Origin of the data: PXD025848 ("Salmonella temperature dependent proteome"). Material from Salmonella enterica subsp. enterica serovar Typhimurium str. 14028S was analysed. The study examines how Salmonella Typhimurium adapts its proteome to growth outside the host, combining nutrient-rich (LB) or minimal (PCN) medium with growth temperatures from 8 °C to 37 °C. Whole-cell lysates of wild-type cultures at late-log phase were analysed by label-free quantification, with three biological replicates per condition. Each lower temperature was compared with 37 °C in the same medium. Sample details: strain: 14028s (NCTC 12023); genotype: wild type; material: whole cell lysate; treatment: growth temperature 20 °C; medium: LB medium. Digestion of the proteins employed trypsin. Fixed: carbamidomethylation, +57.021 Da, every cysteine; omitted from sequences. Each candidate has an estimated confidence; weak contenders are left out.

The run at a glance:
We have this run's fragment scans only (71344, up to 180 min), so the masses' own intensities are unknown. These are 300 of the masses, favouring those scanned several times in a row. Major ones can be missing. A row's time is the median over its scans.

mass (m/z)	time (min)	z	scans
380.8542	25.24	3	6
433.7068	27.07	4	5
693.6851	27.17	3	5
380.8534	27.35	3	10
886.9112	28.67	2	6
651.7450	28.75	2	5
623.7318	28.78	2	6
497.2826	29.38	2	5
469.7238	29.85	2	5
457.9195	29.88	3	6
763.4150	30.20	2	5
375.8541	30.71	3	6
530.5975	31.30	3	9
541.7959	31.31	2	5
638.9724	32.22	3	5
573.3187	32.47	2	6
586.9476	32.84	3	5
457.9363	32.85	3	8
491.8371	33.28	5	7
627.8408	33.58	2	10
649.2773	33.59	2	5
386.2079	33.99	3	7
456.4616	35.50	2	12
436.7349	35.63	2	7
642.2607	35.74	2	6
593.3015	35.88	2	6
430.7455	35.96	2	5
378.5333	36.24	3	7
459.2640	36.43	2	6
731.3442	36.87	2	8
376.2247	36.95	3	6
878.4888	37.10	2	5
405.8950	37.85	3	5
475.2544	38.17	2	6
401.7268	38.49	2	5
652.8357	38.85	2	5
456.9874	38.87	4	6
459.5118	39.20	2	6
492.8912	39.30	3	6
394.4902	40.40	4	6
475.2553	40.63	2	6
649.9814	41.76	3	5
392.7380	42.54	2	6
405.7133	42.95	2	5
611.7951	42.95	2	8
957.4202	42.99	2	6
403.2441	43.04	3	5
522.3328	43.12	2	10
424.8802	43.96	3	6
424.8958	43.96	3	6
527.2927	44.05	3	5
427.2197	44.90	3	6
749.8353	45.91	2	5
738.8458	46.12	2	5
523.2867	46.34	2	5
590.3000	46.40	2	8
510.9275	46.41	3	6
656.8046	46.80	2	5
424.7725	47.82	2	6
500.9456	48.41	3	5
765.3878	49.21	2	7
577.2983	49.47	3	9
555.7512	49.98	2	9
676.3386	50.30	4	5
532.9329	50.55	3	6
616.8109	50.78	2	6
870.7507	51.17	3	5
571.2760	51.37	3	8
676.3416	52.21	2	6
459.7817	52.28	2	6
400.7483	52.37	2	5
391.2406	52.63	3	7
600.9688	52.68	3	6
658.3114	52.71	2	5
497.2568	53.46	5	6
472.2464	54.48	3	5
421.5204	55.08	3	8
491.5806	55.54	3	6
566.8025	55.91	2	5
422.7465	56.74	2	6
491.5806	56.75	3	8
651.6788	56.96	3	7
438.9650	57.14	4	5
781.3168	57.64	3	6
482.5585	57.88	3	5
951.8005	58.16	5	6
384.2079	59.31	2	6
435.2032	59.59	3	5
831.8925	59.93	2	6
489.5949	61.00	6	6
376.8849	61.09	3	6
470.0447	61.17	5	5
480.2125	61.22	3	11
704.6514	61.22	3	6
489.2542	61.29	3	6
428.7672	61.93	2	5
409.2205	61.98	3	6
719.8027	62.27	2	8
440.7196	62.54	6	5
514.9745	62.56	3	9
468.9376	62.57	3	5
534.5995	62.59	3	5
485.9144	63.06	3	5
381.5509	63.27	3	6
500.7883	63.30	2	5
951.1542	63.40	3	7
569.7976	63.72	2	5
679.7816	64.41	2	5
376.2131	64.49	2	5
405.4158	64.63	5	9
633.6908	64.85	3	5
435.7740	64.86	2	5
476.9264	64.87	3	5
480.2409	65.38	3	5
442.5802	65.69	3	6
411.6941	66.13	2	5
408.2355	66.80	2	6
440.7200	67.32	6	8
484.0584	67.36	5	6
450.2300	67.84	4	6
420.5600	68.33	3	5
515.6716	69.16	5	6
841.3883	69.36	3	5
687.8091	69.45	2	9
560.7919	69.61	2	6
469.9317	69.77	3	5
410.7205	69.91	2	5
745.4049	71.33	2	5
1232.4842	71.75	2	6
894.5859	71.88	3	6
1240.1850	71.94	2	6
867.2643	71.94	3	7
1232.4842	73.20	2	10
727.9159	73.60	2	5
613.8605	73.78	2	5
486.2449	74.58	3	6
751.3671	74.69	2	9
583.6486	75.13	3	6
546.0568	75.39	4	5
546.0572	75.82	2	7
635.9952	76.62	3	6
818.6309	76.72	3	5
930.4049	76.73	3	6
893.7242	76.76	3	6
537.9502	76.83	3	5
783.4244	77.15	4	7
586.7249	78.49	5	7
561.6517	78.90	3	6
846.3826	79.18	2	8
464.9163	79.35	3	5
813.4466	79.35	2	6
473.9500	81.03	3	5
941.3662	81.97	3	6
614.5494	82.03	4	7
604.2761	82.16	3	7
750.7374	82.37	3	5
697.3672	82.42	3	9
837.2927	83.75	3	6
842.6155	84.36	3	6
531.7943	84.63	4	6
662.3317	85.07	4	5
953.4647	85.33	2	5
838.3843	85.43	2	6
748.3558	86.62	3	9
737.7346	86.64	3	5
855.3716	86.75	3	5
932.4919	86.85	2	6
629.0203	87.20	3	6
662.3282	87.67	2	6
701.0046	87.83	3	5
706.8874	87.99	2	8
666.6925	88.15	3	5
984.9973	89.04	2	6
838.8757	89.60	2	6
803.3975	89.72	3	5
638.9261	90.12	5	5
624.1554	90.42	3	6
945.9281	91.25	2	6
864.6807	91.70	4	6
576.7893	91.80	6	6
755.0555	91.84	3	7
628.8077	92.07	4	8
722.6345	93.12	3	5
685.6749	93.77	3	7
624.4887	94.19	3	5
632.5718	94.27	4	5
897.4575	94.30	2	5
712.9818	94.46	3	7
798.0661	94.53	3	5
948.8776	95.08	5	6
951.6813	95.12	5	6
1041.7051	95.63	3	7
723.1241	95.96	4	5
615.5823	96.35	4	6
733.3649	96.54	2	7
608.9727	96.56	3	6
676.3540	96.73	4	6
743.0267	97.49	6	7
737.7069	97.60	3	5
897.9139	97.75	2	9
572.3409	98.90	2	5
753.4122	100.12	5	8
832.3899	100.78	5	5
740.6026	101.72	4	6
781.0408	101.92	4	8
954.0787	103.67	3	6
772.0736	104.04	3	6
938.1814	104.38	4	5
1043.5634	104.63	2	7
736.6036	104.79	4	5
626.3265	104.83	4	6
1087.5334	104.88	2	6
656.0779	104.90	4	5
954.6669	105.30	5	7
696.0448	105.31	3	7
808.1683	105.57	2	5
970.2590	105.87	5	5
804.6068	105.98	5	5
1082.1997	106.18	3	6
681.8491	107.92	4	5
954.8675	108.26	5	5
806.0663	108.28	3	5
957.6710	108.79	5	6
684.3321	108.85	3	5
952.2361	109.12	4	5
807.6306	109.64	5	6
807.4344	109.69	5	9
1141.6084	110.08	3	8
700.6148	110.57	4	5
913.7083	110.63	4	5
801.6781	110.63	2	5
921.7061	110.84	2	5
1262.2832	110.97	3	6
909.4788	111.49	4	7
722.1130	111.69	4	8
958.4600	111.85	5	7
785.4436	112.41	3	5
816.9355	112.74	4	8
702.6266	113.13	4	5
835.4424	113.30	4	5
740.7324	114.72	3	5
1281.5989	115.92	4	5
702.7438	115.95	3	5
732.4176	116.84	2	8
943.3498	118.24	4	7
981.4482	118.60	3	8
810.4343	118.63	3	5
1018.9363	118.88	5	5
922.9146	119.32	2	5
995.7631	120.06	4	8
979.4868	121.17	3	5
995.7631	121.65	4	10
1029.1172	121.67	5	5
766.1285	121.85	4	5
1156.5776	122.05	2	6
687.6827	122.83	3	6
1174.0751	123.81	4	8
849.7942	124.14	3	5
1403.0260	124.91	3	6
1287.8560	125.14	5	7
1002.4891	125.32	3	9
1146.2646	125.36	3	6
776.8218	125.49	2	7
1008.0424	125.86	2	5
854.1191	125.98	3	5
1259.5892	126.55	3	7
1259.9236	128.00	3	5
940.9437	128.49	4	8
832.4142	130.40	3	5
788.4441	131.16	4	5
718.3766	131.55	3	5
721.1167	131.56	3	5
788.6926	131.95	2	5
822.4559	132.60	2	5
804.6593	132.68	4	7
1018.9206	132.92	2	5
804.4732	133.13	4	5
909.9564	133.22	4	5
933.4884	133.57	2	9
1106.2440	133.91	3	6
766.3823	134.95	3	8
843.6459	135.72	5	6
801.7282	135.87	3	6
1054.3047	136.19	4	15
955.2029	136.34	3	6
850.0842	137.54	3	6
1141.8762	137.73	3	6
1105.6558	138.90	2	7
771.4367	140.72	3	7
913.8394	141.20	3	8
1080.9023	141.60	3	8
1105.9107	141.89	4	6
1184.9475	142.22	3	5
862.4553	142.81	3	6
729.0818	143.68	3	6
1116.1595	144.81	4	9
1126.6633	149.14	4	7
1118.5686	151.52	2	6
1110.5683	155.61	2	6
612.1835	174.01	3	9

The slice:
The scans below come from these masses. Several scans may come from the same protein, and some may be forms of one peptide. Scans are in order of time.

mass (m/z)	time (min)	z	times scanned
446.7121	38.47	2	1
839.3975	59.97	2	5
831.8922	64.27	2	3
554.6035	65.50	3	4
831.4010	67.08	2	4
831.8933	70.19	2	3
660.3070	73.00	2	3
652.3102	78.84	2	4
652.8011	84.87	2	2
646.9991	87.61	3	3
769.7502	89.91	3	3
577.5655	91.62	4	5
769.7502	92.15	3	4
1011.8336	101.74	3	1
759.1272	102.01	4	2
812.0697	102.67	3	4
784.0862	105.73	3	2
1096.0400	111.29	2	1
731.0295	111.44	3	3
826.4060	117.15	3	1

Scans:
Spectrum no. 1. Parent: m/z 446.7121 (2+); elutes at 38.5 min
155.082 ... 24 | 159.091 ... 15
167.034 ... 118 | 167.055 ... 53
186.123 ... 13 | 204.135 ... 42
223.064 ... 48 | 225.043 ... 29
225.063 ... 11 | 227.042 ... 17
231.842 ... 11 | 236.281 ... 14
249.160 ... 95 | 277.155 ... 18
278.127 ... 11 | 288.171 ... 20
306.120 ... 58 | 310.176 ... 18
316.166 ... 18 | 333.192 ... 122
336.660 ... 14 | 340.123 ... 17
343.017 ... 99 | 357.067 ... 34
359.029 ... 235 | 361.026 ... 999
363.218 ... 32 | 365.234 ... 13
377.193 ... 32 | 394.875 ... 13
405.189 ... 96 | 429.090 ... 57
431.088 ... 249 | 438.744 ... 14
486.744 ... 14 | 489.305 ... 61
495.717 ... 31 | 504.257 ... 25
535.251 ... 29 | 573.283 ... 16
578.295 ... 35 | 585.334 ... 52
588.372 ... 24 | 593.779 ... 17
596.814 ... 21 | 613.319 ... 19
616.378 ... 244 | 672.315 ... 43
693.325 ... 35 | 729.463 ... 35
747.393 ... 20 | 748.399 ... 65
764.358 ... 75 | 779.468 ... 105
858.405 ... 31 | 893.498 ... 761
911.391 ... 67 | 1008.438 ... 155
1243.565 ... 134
Peaks accounted for: 333.192 = y2; 578.295 = y5; 693.325 = y6; 764.358 = y7; 316.166 = y2-NH3; 159.091 = imm W
Rank 1: GAADGTSWK
Chance of being right: 0.90
Other contenders: none
From: D-galactose/methyl-galactoside binding periplasmic protein MglB (mglB, P23905)

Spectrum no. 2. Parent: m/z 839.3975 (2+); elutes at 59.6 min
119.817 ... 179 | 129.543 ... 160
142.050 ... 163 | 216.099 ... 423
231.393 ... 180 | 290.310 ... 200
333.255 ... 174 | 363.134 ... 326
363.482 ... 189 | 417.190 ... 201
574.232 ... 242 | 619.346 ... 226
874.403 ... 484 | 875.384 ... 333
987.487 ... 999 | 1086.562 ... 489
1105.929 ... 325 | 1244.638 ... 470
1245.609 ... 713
Peaks accounted for: 874.403 = y8; 987.487 = y9; 1086.562 = y10; 1244.638 = y12; 216.099 = b3; 363.134 = b4; 574.232 = b7-H2O
Rank 1: SGAM(+15.99)AGTVLNDANNQAK
Chance of being right: 0.90
Other contenders: none
From: D-galactose/methyl-galactoside binding periplasmic protein MglB (mglB, P23905)

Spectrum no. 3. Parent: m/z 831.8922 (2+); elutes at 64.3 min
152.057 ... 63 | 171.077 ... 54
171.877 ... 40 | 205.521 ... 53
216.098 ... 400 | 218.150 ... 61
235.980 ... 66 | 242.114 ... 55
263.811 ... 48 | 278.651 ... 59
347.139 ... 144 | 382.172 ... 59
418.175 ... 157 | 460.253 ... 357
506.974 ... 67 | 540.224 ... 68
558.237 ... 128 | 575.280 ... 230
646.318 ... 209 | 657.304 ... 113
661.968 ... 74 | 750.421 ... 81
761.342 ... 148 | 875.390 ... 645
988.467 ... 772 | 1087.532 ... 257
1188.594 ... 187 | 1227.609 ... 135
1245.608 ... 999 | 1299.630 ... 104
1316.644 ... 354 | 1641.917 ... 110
Peaks accounted for: 218.150 = y2; 460.253 = y4; 575.280 = y5; 646.318 = y6; 761.342 = y7; 875.390 = y8; 988.467 = y9; 1087.532 = y10; 1188.594 = y11; 1245.608 = y12; 1316.644 = y13; 216.098 = b3; 347.139 = b4; 418.175 = b5; 1227.609 = y12-H2O; 1299.630 = y13-NH3; 558.237 = b7-H2O; 657.304 = b8-H2O
Rank 1: SGAMAGTVLNDAN(+0.98)NQAK
Chance of being right: 0.95
Other contenders: none
From: D-galactose/methyl-galactoside binding periplasmic protein MglB (mglB, P23905)

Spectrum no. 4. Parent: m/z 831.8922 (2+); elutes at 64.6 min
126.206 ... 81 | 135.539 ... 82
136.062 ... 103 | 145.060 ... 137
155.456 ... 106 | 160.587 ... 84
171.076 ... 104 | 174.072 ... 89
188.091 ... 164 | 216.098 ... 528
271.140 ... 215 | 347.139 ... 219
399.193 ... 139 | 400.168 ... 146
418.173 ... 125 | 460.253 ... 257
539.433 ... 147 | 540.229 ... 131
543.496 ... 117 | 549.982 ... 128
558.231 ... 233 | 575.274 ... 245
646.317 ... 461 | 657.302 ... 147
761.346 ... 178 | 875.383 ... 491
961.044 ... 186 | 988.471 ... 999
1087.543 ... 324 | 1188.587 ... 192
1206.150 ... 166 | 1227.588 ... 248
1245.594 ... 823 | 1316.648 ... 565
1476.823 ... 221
The same precursor as scan 3 and at about the same time. Recurring here: scan 3's y6, y7, y8, y9, y10, y11, y12 and y13.
Peaks accounted for: 460.253 = y4; 575.274 = y5; 646.317 = y6; 761.346 = y7; 875.383 = y8; 988.471 = y9; 1087.543 = y10; 1188.587 = y11; 1245.594 = y12; 1316.648 = y13; 145.060 = b2; 216.098 = b3; 347.139 = b4; 418.173 = b5; 1227.588 = y12-H2O; 400.168 = b5-H2O; 558.231 = b7-H2O; 657.302 = b8-H2O
Rank 1: SGAMAGTVLNDAN(+0.98)NQAK
Chance of being right: 0.95
Other contenders: none
From: D-galactose/methyl-galactoside binding periplasmic protein MglB (mglB, P23905)

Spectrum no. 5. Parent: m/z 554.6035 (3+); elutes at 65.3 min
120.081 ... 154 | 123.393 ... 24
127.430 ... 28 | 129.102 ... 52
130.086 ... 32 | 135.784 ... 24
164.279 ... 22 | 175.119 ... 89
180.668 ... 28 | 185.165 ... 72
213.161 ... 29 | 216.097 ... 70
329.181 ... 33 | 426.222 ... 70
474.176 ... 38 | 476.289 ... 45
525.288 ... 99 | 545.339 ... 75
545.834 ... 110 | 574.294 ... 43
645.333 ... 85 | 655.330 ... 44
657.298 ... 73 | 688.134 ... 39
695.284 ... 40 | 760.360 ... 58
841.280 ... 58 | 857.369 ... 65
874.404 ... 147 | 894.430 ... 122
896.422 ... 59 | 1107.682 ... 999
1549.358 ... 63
Against scan 3, the neutral mass is about 0.98 Da lighter. Shared peaks include that scan's b3. Moved by the same mass: scan 3's y5 to 574.294, y6 to 645.333, y7 to 760.360, y8 to 874.404.
Peaks accounted for: 574.294 = y5; 645.333 = y6; 760.360 = y7; 874.404 = y8; 216.097 = b3; 129.102 = y1-H2O; 130.086 = y1-NH3; 329.181 = y3-NH3; 857.369 = y8-NH3; 657.298 = b8-H2O
Rank 1: SGAMAGTVLNDANNQAK
Chance of being right: 0.90
Other contenders: none
From: D-galactose/methyl-galactoside binding periplasmic protein MglB (mglB, P23905)

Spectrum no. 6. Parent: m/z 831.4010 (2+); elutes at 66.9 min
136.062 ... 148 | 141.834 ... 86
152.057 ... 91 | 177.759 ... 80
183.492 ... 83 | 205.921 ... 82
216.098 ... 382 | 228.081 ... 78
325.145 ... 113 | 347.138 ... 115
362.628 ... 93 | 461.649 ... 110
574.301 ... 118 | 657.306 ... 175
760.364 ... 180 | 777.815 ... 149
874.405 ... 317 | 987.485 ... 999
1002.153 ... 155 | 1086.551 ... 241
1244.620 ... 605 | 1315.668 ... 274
Same neutral mass as scan 5, at another charge, but 2 min later. Shared peaks include scan 5's b3, y5, y7 and y8.
Peaks accounted for: 574.301 = y5; 760.364 = y7; 874.405 = y8; 987.485 = y9; 1086.551 = y10; 1244.620 = y12; 1315.668 = y13; 216.098 = b3; 347.138 = b4; 657.306 = b8-H2O
Rank 1: SGAMAGTVLNDANNQAK
Chance of being right: 0.99
Other contenders: none
From: D-galactose/methyl-galactoside binding periplasmic protein MglB (mglB, P23905)

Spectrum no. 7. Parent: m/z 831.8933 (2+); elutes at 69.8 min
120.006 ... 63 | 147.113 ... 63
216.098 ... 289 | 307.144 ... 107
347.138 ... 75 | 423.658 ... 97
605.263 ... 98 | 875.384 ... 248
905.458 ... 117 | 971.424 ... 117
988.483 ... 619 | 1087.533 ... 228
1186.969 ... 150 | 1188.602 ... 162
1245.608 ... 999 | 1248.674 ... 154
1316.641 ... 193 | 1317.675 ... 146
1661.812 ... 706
Peaks accounted for: 147.113 = y1; 875.384 = y8; 988.483 = y9; 1087.533 = y10; 1188.602 = y11; 1245.608 = y12; 1316.641 = y13; 216.098 = b3; 347.138 = b4
Rank 1: SGAMAGTVLNDANN(+0.98)QAK
Chance of being right: 0.35
Other contenders: SGAMAGTVLN(+0.98)DANNQAK (prob. 0.30); SGAMAGTVLNDAN(+0.98)NQAK (prob. 0.25); SGAMAGTVLNDANNQ(+0.98)AK (prob. 0.05)
Same sequence; the site is what is uncertain.
From: D-galactose/methyl-galactoside binding periplasmic protein MglB (mglB, P23905)

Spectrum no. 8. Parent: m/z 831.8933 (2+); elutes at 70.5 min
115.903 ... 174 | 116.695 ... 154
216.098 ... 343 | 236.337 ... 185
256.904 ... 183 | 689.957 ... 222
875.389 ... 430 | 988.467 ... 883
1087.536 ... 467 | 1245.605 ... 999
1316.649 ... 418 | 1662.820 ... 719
Peaks accounted for: 875.389 = y8; 988.467 = y9; 1087.536 = y10; 1245.605 = y12; 1316.649 = y13; 216.098 = b3
Rank 1: SGAMAGTVLNDANN(+0.98)QAK
Chance of being right: 0.30
Other contenders: SGAMAGTVLN(+0.98)DANNQAK (prob. 0.30); SGAMAGTVLNDAN(+0.98)NQAK (prob. 0.25); SGAMAGTVLNDANNQ(+0.98)AK (prob. 0.05)
Same sequence; the site is what is uncertain.
From: D-galactose/methyl-galactoside binding periplasmic protein MglB (mglB, P23905)

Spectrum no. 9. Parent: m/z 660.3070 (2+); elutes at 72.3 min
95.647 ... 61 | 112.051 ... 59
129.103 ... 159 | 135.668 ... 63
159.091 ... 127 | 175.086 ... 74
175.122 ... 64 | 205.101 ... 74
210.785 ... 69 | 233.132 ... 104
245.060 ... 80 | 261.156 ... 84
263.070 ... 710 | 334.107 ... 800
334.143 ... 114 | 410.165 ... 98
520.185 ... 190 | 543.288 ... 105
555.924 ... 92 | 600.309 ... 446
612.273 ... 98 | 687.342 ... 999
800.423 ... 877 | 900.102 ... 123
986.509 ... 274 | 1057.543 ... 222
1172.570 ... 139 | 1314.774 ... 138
Peaks accounted for: 261.156 = y2; 543.288 = y5; 600.309 = y6; 687.342 = y7; 800.423 = y8; 986.509 = y9; 1057.543 = y10; 1172.570 = y11; 263.070 = b2; 334.107 = b3; 520.185 = b4; 129.103 = y1-H2O; 245.060 = b2-H2O; 159.091 = imm W
Rank 1: M(+15.99)DAWLSGPNANK
Chance of being right: 0.99
Other contenders: none
From: D-galactose/methyl-galactoside binding periplasmic protein MglB (mglB, P23905)

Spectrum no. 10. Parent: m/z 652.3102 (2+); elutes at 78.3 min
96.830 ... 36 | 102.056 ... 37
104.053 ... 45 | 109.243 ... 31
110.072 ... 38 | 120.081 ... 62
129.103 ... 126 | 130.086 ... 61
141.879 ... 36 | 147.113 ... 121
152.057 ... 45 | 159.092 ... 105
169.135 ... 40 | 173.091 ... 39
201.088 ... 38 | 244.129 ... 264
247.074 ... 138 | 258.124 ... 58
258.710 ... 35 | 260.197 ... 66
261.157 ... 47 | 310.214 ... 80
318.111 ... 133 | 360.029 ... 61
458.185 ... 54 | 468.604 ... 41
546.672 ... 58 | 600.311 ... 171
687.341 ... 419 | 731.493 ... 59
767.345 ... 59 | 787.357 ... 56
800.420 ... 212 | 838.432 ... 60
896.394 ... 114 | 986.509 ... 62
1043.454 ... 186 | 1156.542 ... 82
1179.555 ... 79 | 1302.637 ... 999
Relative to scan 9, this peptide measures about 15.99 Da lighter. Recurring here: scan 9's y2, y6, y7, y8 and y9. Moved by the same mass: that scan's b2 to 247.074, b3 to 318.111.
Peaks accounted for: 147.113 = y1; 261.157 = y2; 600.311 = y6; 687.341 = y7; 800.420 = y8; 986.509 = y9; 247.074 = b2; 318.111 = b3; 1043.454 = b10; 129.103 = y1-H2O; 130.086 = y1-NH3; 244.129 = y2-NH3; 258.124 = AW internal; 104.053 = imm M; 159.092 = imm W
Rank 1: MDAWLSGPNANK
Chance of being right: 0.99
Other contenders: none
From: D-galactose/methyl-galactoside binding periplasmic protein MglB (mglB, P23905)

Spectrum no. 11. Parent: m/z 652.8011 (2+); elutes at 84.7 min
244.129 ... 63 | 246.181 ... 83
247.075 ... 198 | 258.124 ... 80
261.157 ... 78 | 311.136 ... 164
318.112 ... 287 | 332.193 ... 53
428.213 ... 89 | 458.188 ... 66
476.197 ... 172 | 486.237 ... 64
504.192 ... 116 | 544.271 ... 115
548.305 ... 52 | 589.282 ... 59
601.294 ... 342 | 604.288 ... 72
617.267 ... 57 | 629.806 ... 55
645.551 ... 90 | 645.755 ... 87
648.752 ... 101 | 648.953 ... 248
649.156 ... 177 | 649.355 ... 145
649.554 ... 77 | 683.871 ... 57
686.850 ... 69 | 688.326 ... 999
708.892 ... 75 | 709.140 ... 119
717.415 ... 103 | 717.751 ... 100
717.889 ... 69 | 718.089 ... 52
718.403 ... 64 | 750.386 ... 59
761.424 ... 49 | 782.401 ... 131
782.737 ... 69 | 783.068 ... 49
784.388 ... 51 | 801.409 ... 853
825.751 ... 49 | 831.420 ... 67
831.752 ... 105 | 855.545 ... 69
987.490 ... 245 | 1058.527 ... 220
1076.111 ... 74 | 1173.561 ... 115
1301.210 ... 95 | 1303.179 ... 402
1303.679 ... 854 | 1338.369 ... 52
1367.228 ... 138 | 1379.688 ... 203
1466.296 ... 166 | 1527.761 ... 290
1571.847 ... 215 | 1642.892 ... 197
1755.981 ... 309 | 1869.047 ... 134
Relative to scan 10, this peptide measures about 0.98 Da heavier. Recurring here: that scan's b2, b3 and y2. Moved by the same mass: that scan's y6 to 601.294, y7 to 688.326, y8 to 801.409, y9 to 987.490.
Peaks accounted for: 261.157 = y2; 332.193 = y3; 544.271 = y5; 601.294 = y6; 688.326 = y7; 801.409 = y8; 987.490 = y9; 1058.527 = y10; 1173.561 = y11; 247.075 = b2; 318.112 = b3; 504.192 = b4; 244.129 = y2-NH3; 784.388 = y8-NH3; 476.197 = a4; 486.237 = DAWL internal
Rank 1: MDAWLSGPN(+0.98)ANK
Chance of being right: 0.95
Other contenders: none
From: D-galactose/methyl-galactoside binding periplasmic protein MglB (mglB, P23905)

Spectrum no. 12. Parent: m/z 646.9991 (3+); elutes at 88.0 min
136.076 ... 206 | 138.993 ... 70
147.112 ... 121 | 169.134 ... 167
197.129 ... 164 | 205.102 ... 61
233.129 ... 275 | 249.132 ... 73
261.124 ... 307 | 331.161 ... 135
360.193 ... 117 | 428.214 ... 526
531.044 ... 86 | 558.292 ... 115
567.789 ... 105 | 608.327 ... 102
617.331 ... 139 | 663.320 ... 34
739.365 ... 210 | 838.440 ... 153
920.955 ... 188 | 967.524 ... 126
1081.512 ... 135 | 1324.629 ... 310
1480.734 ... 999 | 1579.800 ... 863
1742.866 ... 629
Peaks accounted for: 147.112 = y1; 739.365 = y6; 1081.512 = y9; 1324.629 = y11; 1480.734 = y13; 1579.800 = y14; 1742.866 = y15; 197.129 = b2; 360.193 = b3; 169.134 = a2; 233.129 = PY-CO internal; 261.124 = PY internal; 136.076 = imm Y
Rank 1: VPYVGVDKDNLSEFTQK
Chance of being right: 0.90
Other contenders: none
From: D-galactose/methyl-galactoside binding periplasmic protein MglB (mglB, P23905)

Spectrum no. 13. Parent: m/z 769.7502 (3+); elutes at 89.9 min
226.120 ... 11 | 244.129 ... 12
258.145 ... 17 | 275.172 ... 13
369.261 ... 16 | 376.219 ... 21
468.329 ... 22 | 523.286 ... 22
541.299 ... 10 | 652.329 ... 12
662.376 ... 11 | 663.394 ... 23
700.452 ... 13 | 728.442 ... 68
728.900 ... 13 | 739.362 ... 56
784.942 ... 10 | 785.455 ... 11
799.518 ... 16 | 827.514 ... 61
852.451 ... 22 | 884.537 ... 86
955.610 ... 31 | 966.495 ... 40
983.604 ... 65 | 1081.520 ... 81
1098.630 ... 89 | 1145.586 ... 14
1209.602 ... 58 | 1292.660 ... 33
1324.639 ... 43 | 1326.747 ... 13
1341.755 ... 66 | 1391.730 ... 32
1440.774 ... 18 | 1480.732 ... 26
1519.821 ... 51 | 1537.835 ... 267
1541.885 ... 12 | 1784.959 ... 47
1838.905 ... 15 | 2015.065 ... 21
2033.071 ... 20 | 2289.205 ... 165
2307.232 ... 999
Compared with scan 12, the neutral mass is about 368.25 Da heavier. Shared peaks include scan 12's y6, y9, y11 and y13. Moved by the same mass: scan 12's b3 to 728.442 (b6 here).
Peaks accounted for: 275.172 = y2; 376.219 = y3; 523.286 = y4; 652.329 = y5; 739.362 = y6; 852.451 = y7; 966.495 = y8; 1081.520 = y9; 1209.602 = y10; 1324.639 = y11; 1480.732 = y13; 369.261 = b3; 468.329 = b4; 728.442 = b6; 827.514 = b7; 884.537 = b8; 983.604 = b9; 1098.630 = b10; 1341.755 = b12; 784.942 = b14(2+); 1784.959 = b16; 2033.071 = b18; 258.145 = y2-NH3; 662.376 = b12-H2O(2+); 2015.065 = b18-H2O; 700.452 = a6; 799.518 = a7; 955.610 = a9; 2307.232 = p
Rank 1: IVRVPYVGVDKDNLSEFTQK
Chance of being right: 0.99
Other contenders: none
From: D-galactose/methyl-galactoside binding periplasmic protein MglB (mglB, P23905)

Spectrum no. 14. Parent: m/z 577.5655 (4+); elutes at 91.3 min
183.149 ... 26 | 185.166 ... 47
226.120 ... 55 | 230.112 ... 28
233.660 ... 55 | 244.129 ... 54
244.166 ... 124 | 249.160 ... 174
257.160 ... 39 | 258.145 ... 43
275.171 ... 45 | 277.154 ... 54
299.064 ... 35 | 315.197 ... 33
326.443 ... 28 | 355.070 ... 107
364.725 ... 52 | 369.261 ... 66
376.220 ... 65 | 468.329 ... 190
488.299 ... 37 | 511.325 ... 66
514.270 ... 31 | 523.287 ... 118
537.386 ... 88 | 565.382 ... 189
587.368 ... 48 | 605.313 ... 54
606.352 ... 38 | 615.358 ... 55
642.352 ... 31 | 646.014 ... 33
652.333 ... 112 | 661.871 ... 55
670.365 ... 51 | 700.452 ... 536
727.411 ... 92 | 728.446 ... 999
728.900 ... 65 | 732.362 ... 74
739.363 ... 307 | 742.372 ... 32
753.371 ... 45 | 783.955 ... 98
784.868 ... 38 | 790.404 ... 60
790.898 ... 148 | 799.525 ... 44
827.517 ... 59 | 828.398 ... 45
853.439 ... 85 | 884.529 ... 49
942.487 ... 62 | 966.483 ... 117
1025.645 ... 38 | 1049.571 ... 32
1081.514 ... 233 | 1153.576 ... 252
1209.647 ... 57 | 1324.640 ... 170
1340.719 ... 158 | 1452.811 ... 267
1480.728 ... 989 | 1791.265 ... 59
The same neutral mass as scan 13, in a different charge state. Recurring here: that scan's y3, y4, y5, y6, y8, y9, y11 and y13.
Peaks accounted for: 275.171 = y2; 376.220 = y3; 523.287 = y4; 652.333 = y5; 739.363 = y6; 966.483 = y8; 1081.514 = y9; 605.313 = y10(2+); 1324.640 = y11; 1480.728 = y13; 790.404 = y14(2+); 369.261 = b3; 468.329 = b4; 565.382 = b5; 728.446 = b6; 364.725 = b6(2+); 827.517 = b7; 884.529 = b8; 257.160 = y2-H2O; 258.145 = y2-NH3; 732.362 = y13-NH3(2+); 185.166 = a2; 537.386 = a5; 700.452 = a6; 799.525 = a7; 230.112 = TQ internal; 244.129 = DK internal
Rank 1: IVRVPYVGVDKDNLSEFTQK
Chance of being right: 0.99
Other contenders: none
From: D-galactose/methyl-galactoside binding periplasmic protein MglB (mglB, P23905)

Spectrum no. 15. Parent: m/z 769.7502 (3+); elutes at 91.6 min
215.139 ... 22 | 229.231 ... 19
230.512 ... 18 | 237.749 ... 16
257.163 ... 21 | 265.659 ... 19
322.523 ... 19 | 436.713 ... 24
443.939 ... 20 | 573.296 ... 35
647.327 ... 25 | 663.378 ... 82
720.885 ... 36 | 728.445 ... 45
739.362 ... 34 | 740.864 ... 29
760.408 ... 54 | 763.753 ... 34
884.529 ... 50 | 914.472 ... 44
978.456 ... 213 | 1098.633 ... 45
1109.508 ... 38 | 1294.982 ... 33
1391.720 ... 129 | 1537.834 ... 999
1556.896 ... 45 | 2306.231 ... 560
The same precursor as scan 13, but 2 min later. Recurring here: scan 13's b6, b8, b10 and y6.
Peaks accounted for: 739.362 = y6; 740.864 = y13(2+); 728.445 = b6; 884.529 = b8; 1098.633 = b10; 257.163 = y2-H2O; 763.753 = p-H2O(3+)
Rank 1: IVRVPYVGVDKDNLSEFTQK
Chance of being right: 0.90
Other contenders: none
From: D-galactose/methyl-galactoside binding periplasmic protein MglB (mglB, P23905)

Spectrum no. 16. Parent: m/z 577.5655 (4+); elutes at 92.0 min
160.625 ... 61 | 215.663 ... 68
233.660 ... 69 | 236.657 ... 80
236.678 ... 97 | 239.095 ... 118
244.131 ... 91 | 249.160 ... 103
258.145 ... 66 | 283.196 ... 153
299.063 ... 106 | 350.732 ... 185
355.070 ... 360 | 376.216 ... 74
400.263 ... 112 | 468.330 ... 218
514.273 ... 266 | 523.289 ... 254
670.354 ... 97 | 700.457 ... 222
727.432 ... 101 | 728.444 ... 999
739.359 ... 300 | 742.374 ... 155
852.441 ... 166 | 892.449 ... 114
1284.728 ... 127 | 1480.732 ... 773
The same precursor as scan 14. The peaks in common include that scan's b4, b6, y3, y4, y6 and y13.
Peaks accounted for: 376.216 = y3; 523.289 = y4; 739.359 = y6; 852.441 = y7; 1480.732 = y13; 468.330 = b4; 283.196 = b5(2+); 728.444 = b6; 258.145 = y2-NH3; 244.131 = DK internal
Rank 1: IVRVPYVGVDKDNLSEFTQK
Chance of being right: 0.90
Other contenders: none
From: D-galactose/methyl-galactoside binding periplasmic protein MglB (mglB, P23905)

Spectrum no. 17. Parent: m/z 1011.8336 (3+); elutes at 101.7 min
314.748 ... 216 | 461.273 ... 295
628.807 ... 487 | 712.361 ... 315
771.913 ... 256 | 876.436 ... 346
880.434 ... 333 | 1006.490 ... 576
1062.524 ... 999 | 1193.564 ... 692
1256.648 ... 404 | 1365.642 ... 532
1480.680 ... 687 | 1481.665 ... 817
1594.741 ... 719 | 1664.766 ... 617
Peaks accounted for: 461.273 = y4; 876.436 = y8; 1062.524 = y9; 1193.564 = y10; 1365.642 = y12; 1480.680 = y13; 1664.766 = y15; 628.807 = b11(2+); 880.434 = y16-H2O(2+); 712.361 = b13-NH3(2+)
Rank 1: ELNDKGIQTEQLALDTAMWDTAQAKDK
Chance of being right: 0.90
Other contenders: none
From: D-galactose/methyl-galactoside binding periplasmic protein MglB (mglB, P23905)

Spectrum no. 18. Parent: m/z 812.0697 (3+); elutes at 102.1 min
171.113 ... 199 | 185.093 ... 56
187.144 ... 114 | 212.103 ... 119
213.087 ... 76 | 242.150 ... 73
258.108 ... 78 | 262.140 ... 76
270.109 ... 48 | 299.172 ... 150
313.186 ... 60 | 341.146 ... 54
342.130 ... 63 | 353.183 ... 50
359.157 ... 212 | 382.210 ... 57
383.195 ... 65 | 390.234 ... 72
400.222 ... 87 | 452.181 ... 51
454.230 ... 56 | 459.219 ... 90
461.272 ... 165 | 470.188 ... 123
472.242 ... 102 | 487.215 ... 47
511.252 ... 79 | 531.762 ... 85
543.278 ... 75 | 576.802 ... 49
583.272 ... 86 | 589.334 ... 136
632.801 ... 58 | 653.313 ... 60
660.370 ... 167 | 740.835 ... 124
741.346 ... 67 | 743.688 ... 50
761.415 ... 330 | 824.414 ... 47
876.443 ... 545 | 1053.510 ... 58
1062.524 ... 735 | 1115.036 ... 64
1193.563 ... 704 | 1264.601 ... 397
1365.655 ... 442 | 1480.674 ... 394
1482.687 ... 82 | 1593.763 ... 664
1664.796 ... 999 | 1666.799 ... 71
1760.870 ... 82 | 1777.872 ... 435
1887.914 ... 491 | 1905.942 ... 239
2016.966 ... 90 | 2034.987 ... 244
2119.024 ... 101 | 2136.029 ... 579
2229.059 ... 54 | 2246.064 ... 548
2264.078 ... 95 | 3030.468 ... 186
Compared with scan 17, the neutral mass is about 599.29 Da lighter. Shared peaks include that scan's y4, y8, y9, y10, y12, y13 and y15.
Peaks accounted for: 262.140 = y2; 390.234 = y3; 461.272 = y4; 589.334 = y5; 660.370 = y6; 761.415 = y7; 876.443 = y8; 1062.524 = y9; 531.762 = y9(2+); 1193.563 = y10; 1264.601 = y11; 632.801 = y11(2+); 1365.655 = y12; 1480.674 = y13; 740.835 = y13(2+); 1593.763 = y14; 1664.796 = y15; 1777.872 = y16; 1905.942 = y17; 2034.987 = y18; 2136.029 = y19; 2264.078 = y20; 171.113 = b2; 299.172 = b3; 400.222 = b4; 1760.870 = y16-NH3; 1887.914 = y17-H2O; 2016.966 = y18-H2O; 2246.064 = y20-H2O; 382.210 = b4-H2O; 383.195 = b4-NH3; 511.252 = b5-H2O; 824.414 = b8-NH3; 242.150 = IQ internal; 258.108 = EQ internal; 313.186 = QLA internal; 341.146 = QTE-H2O internal; 359.157 = QTE internal; 472.242 = IQTE internal; 487.215 = QTEQ internal
Rank 1: GIQTEQLALDTAMWDTAQAKDK
Chance of being right: 0.99
Other contenders: none
From: D-galactose/methyl-galactoside binding periplasmic protein MglB (mglB, P23905)

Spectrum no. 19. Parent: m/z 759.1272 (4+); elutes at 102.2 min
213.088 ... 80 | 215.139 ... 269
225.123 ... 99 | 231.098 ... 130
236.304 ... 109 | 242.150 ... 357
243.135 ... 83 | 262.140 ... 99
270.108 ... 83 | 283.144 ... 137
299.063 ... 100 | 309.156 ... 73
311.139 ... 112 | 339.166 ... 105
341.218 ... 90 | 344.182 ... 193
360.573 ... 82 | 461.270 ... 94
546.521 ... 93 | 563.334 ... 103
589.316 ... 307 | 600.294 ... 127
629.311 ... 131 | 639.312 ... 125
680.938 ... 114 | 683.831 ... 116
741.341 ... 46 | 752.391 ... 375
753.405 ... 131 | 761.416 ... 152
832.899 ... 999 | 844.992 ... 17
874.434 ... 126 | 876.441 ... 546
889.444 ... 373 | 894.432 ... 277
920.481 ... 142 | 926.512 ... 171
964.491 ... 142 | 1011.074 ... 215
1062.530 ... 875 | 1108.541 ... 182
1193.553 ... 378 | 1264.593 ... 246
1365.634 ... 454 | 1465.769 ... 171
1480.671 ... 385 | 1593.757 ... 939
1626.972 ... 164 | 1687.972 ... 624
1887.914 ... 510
The same neutral mass as scan 17, in a different charge state and at about the same time. The peaks in common include scan 17's y4, y8, y9, y10, y12 and y13.
Peaks accounted for: 262.140 = y2; 461.270 = y4; 761.416 = y7; 876.441 = y8; 1062.530 = y9; 1193.553 = y10; 1264.593 = y11; 1365.634 = y12; 1480.671 = y13; 1593.757 = y14; 832.899 = y15(2+); 889.444 = y16(2+); 243.135 = b2; 600.294 = b5; 1887.914 = y17-H2O; 225.123 = b2-H2O; 339.166 = b3-H2O; 639.312 = b6-H2O; 752.391 = b7-H2O; 215.139 = a2; 213.088 = TE-H2O internal; 231.098 = TE internal; 242.150 = IQ internal
Rank 1: ELNDKGIQTEQLALDTAMWDTAQAKDK
Chance of being right: 0.99
Other contenders: none
From: D-galactose/methyl-galactoside binding periplasmic protein MglB (mglB, P23905)

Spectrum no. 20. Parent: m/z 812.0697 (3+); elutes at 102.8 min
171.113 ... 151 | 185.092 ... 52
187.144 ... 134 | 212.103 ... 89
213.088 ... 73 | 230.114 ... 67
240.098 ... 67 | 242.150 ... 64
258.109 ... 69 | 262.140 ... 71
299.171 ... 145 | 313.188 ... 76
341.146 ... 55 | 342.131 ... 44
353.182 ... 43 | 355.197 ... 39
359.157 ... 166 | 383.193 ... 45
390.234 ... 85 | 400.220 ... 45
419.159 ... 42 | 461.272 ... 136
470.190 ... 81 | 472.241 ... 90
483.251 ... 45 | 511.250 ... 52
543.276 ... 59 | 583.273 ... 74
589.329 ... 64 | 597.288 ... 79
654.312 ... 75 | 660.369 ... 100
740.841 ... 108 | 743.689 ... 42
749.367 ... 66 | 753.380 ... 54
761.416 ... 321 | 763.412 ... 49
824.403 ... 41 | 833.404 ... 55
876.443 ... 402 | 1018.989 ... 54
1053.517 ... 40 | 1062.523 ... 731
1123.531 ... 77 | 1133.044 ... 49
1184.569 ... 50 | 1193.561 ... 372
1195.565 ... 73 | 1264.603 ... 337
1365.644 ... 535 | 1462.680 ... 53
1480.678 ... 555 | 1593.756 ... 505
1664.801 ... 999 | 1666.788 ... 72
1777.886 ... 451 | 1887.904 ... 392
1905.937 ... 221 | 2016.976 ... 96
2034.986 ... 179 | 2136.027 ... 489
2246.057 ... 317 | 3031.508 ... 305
Same precursor as scan 18. The peaks in common include scan 18's y13, y13(2+), y14, y15, y16, y17, y18 and y19.
Peaks accounted for: 262.140 = y2; 390.234 = y3; 461.272 = y4; 589.329 = y5; 660.369 = y6; 761.416 = y7; 876.443 = y8; 1062.523 = y9; 1193.561 = y10; 597.288 = y10(2+); 1264.603 = y11; 1365.644 = y12; 1480.678 = y13; 740.841 = y13(2+); 1593.756 = y14; 1664.801 = y15; 1777.886 = y16; 1905.937 = y17; 2034.986 = y18; 2136.027 = y19; 171.113 = b2; 299.171 = b3; 400.220 = b4; 1462.680 = y13-H2O; 2016.976 = y18-H2O; 2246.057 = y20-H2O; 1123.531 = y20-H2O(2+); 383.193 = b4-NH3; 511.250 = b5-H2O; 753.380 = b7-NH3; 212.103 = QT-H2O internal; 230.114 = QT internal; 240.098 = EQ-H2O internal; 242.150 = IQ internal; 258.109 = EQ internal; 313.188 = QLA internal; 341.146 = QTE-H2O internal; 359.157 = QTE internal; 419.159 = DTAM internal; 472.241 = IQTE internal
Rank 1: GIQTEQLALDTAMWDTAQAKDK
Chance of being right: 0.99
Other contenders: none
From: D-galactose/methyl-galactoside binding periplasmic protein MglB (mglB, P23905)

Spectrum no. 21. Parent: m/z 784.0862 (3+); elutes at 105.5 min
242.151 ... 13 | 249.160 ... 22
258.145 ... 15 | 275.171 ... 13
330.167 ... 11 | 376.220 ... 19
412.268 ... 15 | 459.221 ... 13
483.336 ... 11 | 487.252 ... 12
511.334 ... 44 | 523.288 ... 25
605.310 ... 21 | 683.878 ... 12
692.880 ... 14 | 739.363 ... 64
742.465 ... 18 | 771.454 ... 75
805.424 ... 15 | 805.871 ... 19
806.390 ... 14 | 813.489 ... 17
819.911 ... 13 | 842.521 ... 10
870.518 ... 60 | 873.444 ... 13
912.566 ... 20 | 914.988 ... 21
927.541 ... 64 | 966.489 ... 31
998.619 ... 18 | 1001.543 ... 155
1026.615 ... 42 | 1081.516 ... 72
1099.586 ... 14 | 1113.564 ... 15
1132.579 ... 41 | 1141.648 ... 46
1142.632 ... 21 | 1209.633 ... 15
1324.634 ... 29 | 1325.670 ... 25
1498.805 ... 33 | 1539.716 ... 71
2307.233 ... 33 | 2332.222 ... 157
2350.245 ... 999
Compared with scan 14, this peptide measures about 43.00 Da heavier. Shared peaks include that scan's y2, y3, y4, y6, y8, y9, y10(2+) and y11. Moved by the same mass: scan 14's b3 to 412.268, b4 to 511.334, b6 to 771.454, b7 to 870.518, b8 to 927.541.
Peaks accounted for: 275.171 = y2; 376.220 = y3; 523.288 = y4; 739.363 = y6; 966.489 = y8; 1081.516 = y9; 605.310 = y10(2+); 1324.634 = y11; 412.268 = b3; 511.334 = b4; 771.454 = b6; 870.518 = b7; 927.541 = b8; 1026.615 = b9; 1141.648 = b10; 692.880 = b12(2+); 1498.805 = b13; 258.145 = y2-NH3; 683.878 = b12-H2O(2+); 842.521 = a7; 998.619 = a9; 2350.245 = p; 330.167 = LSE internal
Rank 1: (+43.01)-IVRVPYVGVDKDNLSEFTQK
Chance of being right: 0.85
Other contenders: none
From: D-galactose/methyl-galactoside binding periplasmic protein MglB (mglB, P23905)

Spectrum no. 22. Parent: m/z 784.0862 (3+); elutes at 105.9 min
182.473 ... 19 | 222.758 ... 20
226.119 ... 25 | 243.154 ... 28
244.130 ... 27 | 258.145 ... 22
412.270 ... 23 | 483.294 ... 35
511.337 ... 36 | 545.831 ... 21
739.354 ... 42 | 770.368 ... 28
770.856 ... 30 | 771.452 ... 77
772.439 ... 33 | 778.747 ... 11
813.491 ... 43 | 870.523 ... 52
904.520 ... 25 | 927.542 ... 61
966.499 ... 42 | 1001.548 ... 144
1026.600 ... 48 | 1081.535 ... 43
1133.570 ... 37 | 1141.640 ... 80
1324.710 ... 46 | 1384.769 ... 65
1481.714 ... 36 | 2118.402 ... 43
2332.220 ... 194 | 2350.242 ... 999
The same precursor as scan 21 and at about the same time. Recurring here: that scan's b6, b7, b8, b9, b10, y6, y8 and y9.
Peaks accounted for: 739.354 = y6; 966.499 = y8; 1081.535 = y9; 412.270 = b3; 511.337 = b4; 771.452 = b6; 870.523 = b7; 927.542 = b8; 1026.600 = b9; 1141.640 = b10; 1384.769 = b12; 258.145 = y2-NH3; 2350.242 = p
Rank 1: (+43.01)-IVRVPYVGVDKDNLSEFTQK
Chance of being right: 0.85
Other contenders: none
From: D-galactose/methyl-galactoside binding periplasmic protein MglB (mglB, P23905)

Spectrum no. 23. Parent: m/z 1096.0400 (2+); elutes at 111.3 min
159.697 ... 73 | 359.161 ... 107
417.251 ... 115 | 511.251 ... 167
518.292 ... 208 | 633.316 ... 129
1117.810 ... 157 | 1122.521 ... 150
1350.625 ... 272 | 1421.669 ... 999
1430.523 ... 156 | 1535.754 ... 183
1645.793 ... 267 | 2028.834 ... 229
Relative to scan 18, the neutral mass is about 243.12 Da lighter. Shifted by that mass: that scan's y7 to 518.292 (y5 here), y8 to 633.316 (y6 here), y12 to 1122.521 (y10 here), y14 to 1350.625 (y12 here), y15 to 1421.669 (y13 here).
Peaks accounted for: 518.292 = y5; 633.316 = y6; 1122.521 = y10; 1350.625 = y12; 1421.669 = y13; 1645.793 = y15-NH3; 511.251 = b5-H2O
Rank 1: GIQTEQLALDTAMWDTAQAK
Chance of being right: 0.90
Other contenders: none
From: D-galactose/methyl-galactoside binding periplasmic protein MglB (mglB, P23905)

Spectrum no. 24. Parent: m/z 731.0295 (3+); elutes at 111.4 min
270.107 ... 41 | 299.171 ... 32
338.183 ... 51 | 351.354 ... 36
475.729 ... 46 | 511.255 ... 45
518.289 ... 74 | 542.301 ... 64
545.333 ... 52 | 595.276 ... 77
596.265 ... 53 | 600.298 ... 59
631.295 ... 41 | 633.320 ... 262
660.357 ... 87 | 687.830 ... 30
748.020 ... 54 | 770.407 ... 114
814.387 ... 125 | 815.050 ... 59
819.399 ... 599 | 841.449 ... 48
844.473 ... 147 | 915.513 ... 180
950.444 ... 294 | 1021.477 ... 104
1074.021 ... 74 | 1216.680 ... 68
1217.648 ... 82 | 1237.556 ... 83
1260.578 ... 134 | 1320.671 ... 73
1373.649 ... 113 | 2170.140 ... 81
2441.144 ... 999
Against scan 18, this peptide measures about 243.12 Da lighter. Recurring here: scan 18's b3. Moved by the same mass: that scan's y7 to 518.289 (y5 here), y8 to 633.320 (y6 here), y9 to 819.399 (y7 here), y10 to 950.444 (y8 here), y11 to 1021.477 (y9 here).
Peaks accounted for: 518.289 = y5; 633.320 = y6; 819.399 = y7; 950.444 = y8; 475.729 = y8(2+); 1021.477 = y9; 1237.556 = y11; 299.171 = b3; 770.407 = b7; 841.449 = b8; 511.255 = b5-H2O
Rank 1: GIQTEQLALDTAMWDTAQAK
Chance of being right: 0.90
Other contenders: none
From: D-galactose/methyl-galactoside binding periplasmic protein MglB (mglB, P23905)

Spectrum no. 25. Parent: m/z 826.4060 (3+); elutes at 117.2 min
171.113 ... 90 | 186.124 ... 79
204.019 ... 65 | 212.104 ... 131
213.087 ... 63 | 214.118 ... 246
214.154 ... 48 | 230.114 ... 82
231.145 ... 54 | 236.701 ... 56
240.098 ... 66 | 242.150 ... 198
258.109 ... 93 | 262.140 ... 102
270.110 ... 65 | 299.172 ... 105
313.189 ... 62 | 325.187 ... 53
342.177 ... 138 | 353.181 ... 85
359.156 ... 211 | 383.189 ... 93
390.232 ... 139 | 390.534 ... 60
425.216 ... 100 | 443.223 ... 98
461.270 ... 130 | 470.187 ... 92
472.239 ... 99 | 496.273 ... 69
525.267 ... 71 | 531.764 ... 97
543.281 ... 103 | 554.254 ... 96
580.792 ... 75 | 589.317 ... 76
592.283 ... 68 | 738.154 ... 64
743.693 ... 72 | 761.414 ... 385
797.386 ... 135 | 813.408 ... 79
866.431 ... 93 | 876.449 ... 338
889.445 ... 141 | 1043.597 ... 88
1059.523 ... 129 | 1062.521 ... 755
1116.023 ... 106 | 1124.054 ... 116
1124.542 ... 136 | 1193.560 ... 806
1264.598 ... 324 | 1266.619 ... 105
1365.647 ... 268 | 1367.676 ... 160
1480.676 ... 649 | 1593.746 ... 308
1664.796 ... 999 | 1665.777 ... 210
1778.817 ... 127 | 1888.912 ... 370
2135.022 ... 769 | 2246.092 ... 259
Relative to scan 18, the neutral mass is about 43.01 Da heavier. Recurring here: scan 18's y9, y9(2+), y10, y11, y12, y13, y14 and y15. Moved by the same mass: that scan's b2 to 214.118, b3 to 342.177, b4 to 443.223.
Peaks accounted for: 262.140 = y2; 390.232 = y3; 461.270 = y4; 761.414 = y7; 876.449 = y8; 1062.521 = y9; 531.764 = y9(2+); 1193.560 = y10; 1264.598 = y11; 1365.647 = y12; 1480.676 = y13; 1593.746 = y14; 797.386 = y14(2+); 1664.796 = y15; 889.445 = y16(2+); 214.118 = b2; 342.177 = b3; 443.223 = b4; 813.408 = b7; 1059.523 = y19-H2O(2+); 2246.092 = y20-H2O; 425.216 = b4-H2O; 554.254 = b5-H2O; 866.431 = b8-H2O; 1266.619 = b12-H2O; 186.124 = a2; 212.104 = QT-H2O internal; 214.154 = IQ-CO internal; 230.114 = QT internal; 240.098 = EQ-H2O internal; 242.150 = IQ internal; 258.109 = EQ internal; 313.189 = QLA internal; 359.156 = QTE internal; 472.239 = IQTE internal
Rank 1: (+43.01)-GIQTEQLALDTAMWDTAQAKDK
Chance of being right: 0.75
Other contenders: none
From: D-galactose/methyl-galactoside binding periplasmic protein MglB (mglB, P23905), if the peptide is right

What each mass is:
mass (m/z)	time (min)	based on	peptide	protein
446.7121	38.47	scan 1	GAADGTSWK	mglB
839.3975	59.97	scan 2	SGAM(+15.99)AGTVLNDANNQAK	mglB
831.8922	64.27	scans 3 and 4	SGAMAGTVLNDAN(+0.98)NQAK	mglB
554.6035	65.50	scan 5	SGAMAGTVLNDANNQAK	mglB
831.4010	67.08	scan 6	SGAMAGTVLNDANNQAK	mglB
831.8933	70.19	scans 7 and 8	SGAMAGTVLNDANN(+0.98)QAK (site uncertain)	mglB
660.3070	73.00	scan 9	M(+15.99)DAWLSGPNANK	mglB
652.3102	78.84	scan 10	MDAWLSGPNANK	mglB
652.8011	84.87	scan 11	MDAWLSGPN(+0.98)ANK	mglB
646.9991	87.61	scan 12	VPYVGVDKDNLSEFTQK	mglB
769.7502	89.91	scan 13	IVRVPYVGVDKDNLSEFTQK	mglB
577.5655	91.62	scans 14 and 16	IVRVPYVGVDKDNLSEFTQK	mglB
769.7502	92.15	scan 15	IVRVPYVGVDKDNLSEFTQK	mglB
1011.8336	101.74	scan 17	ELNDKGIQTEQLALDTAMWDTAQAKDK	mglB
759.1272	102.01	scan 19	ELNDKGIQTEQLALDTAMWDTAQAKDK	mglB
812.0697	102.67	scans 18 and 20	GIQTEQLALDTAMWDTAQAKDK	mglB
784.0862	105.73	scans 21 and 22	(+43.01)-IVRVPYVGVDKDNLSEFTQK	mglB
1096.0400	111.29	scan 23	GIQTEQLALDTAMWDTAQAK	mglB
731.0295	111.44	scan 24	GIQTEQLALDTAMWDTAQAK	mglB
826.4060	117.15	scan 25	(+43.01)-GIQTEQLALDTAMWDTAQAKDK (uncertain)	mglB, if the peptide is right

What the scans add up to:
- Scans 1, 2, 3, 4, 5, 6, 7, 8, 9, 10, 11, 12, 13, 14, 15, 16, 17, 18, 19, 20, 21, 22, 23 and 24: 8 peptides of D-galactose/methyl-galactoside binding periplasmic protein MglB (mglB, P23905). These scans cover residues 188-226, 270-286, 300-308 and 313-332 of its 332 residues. Scan 25 may belong here too.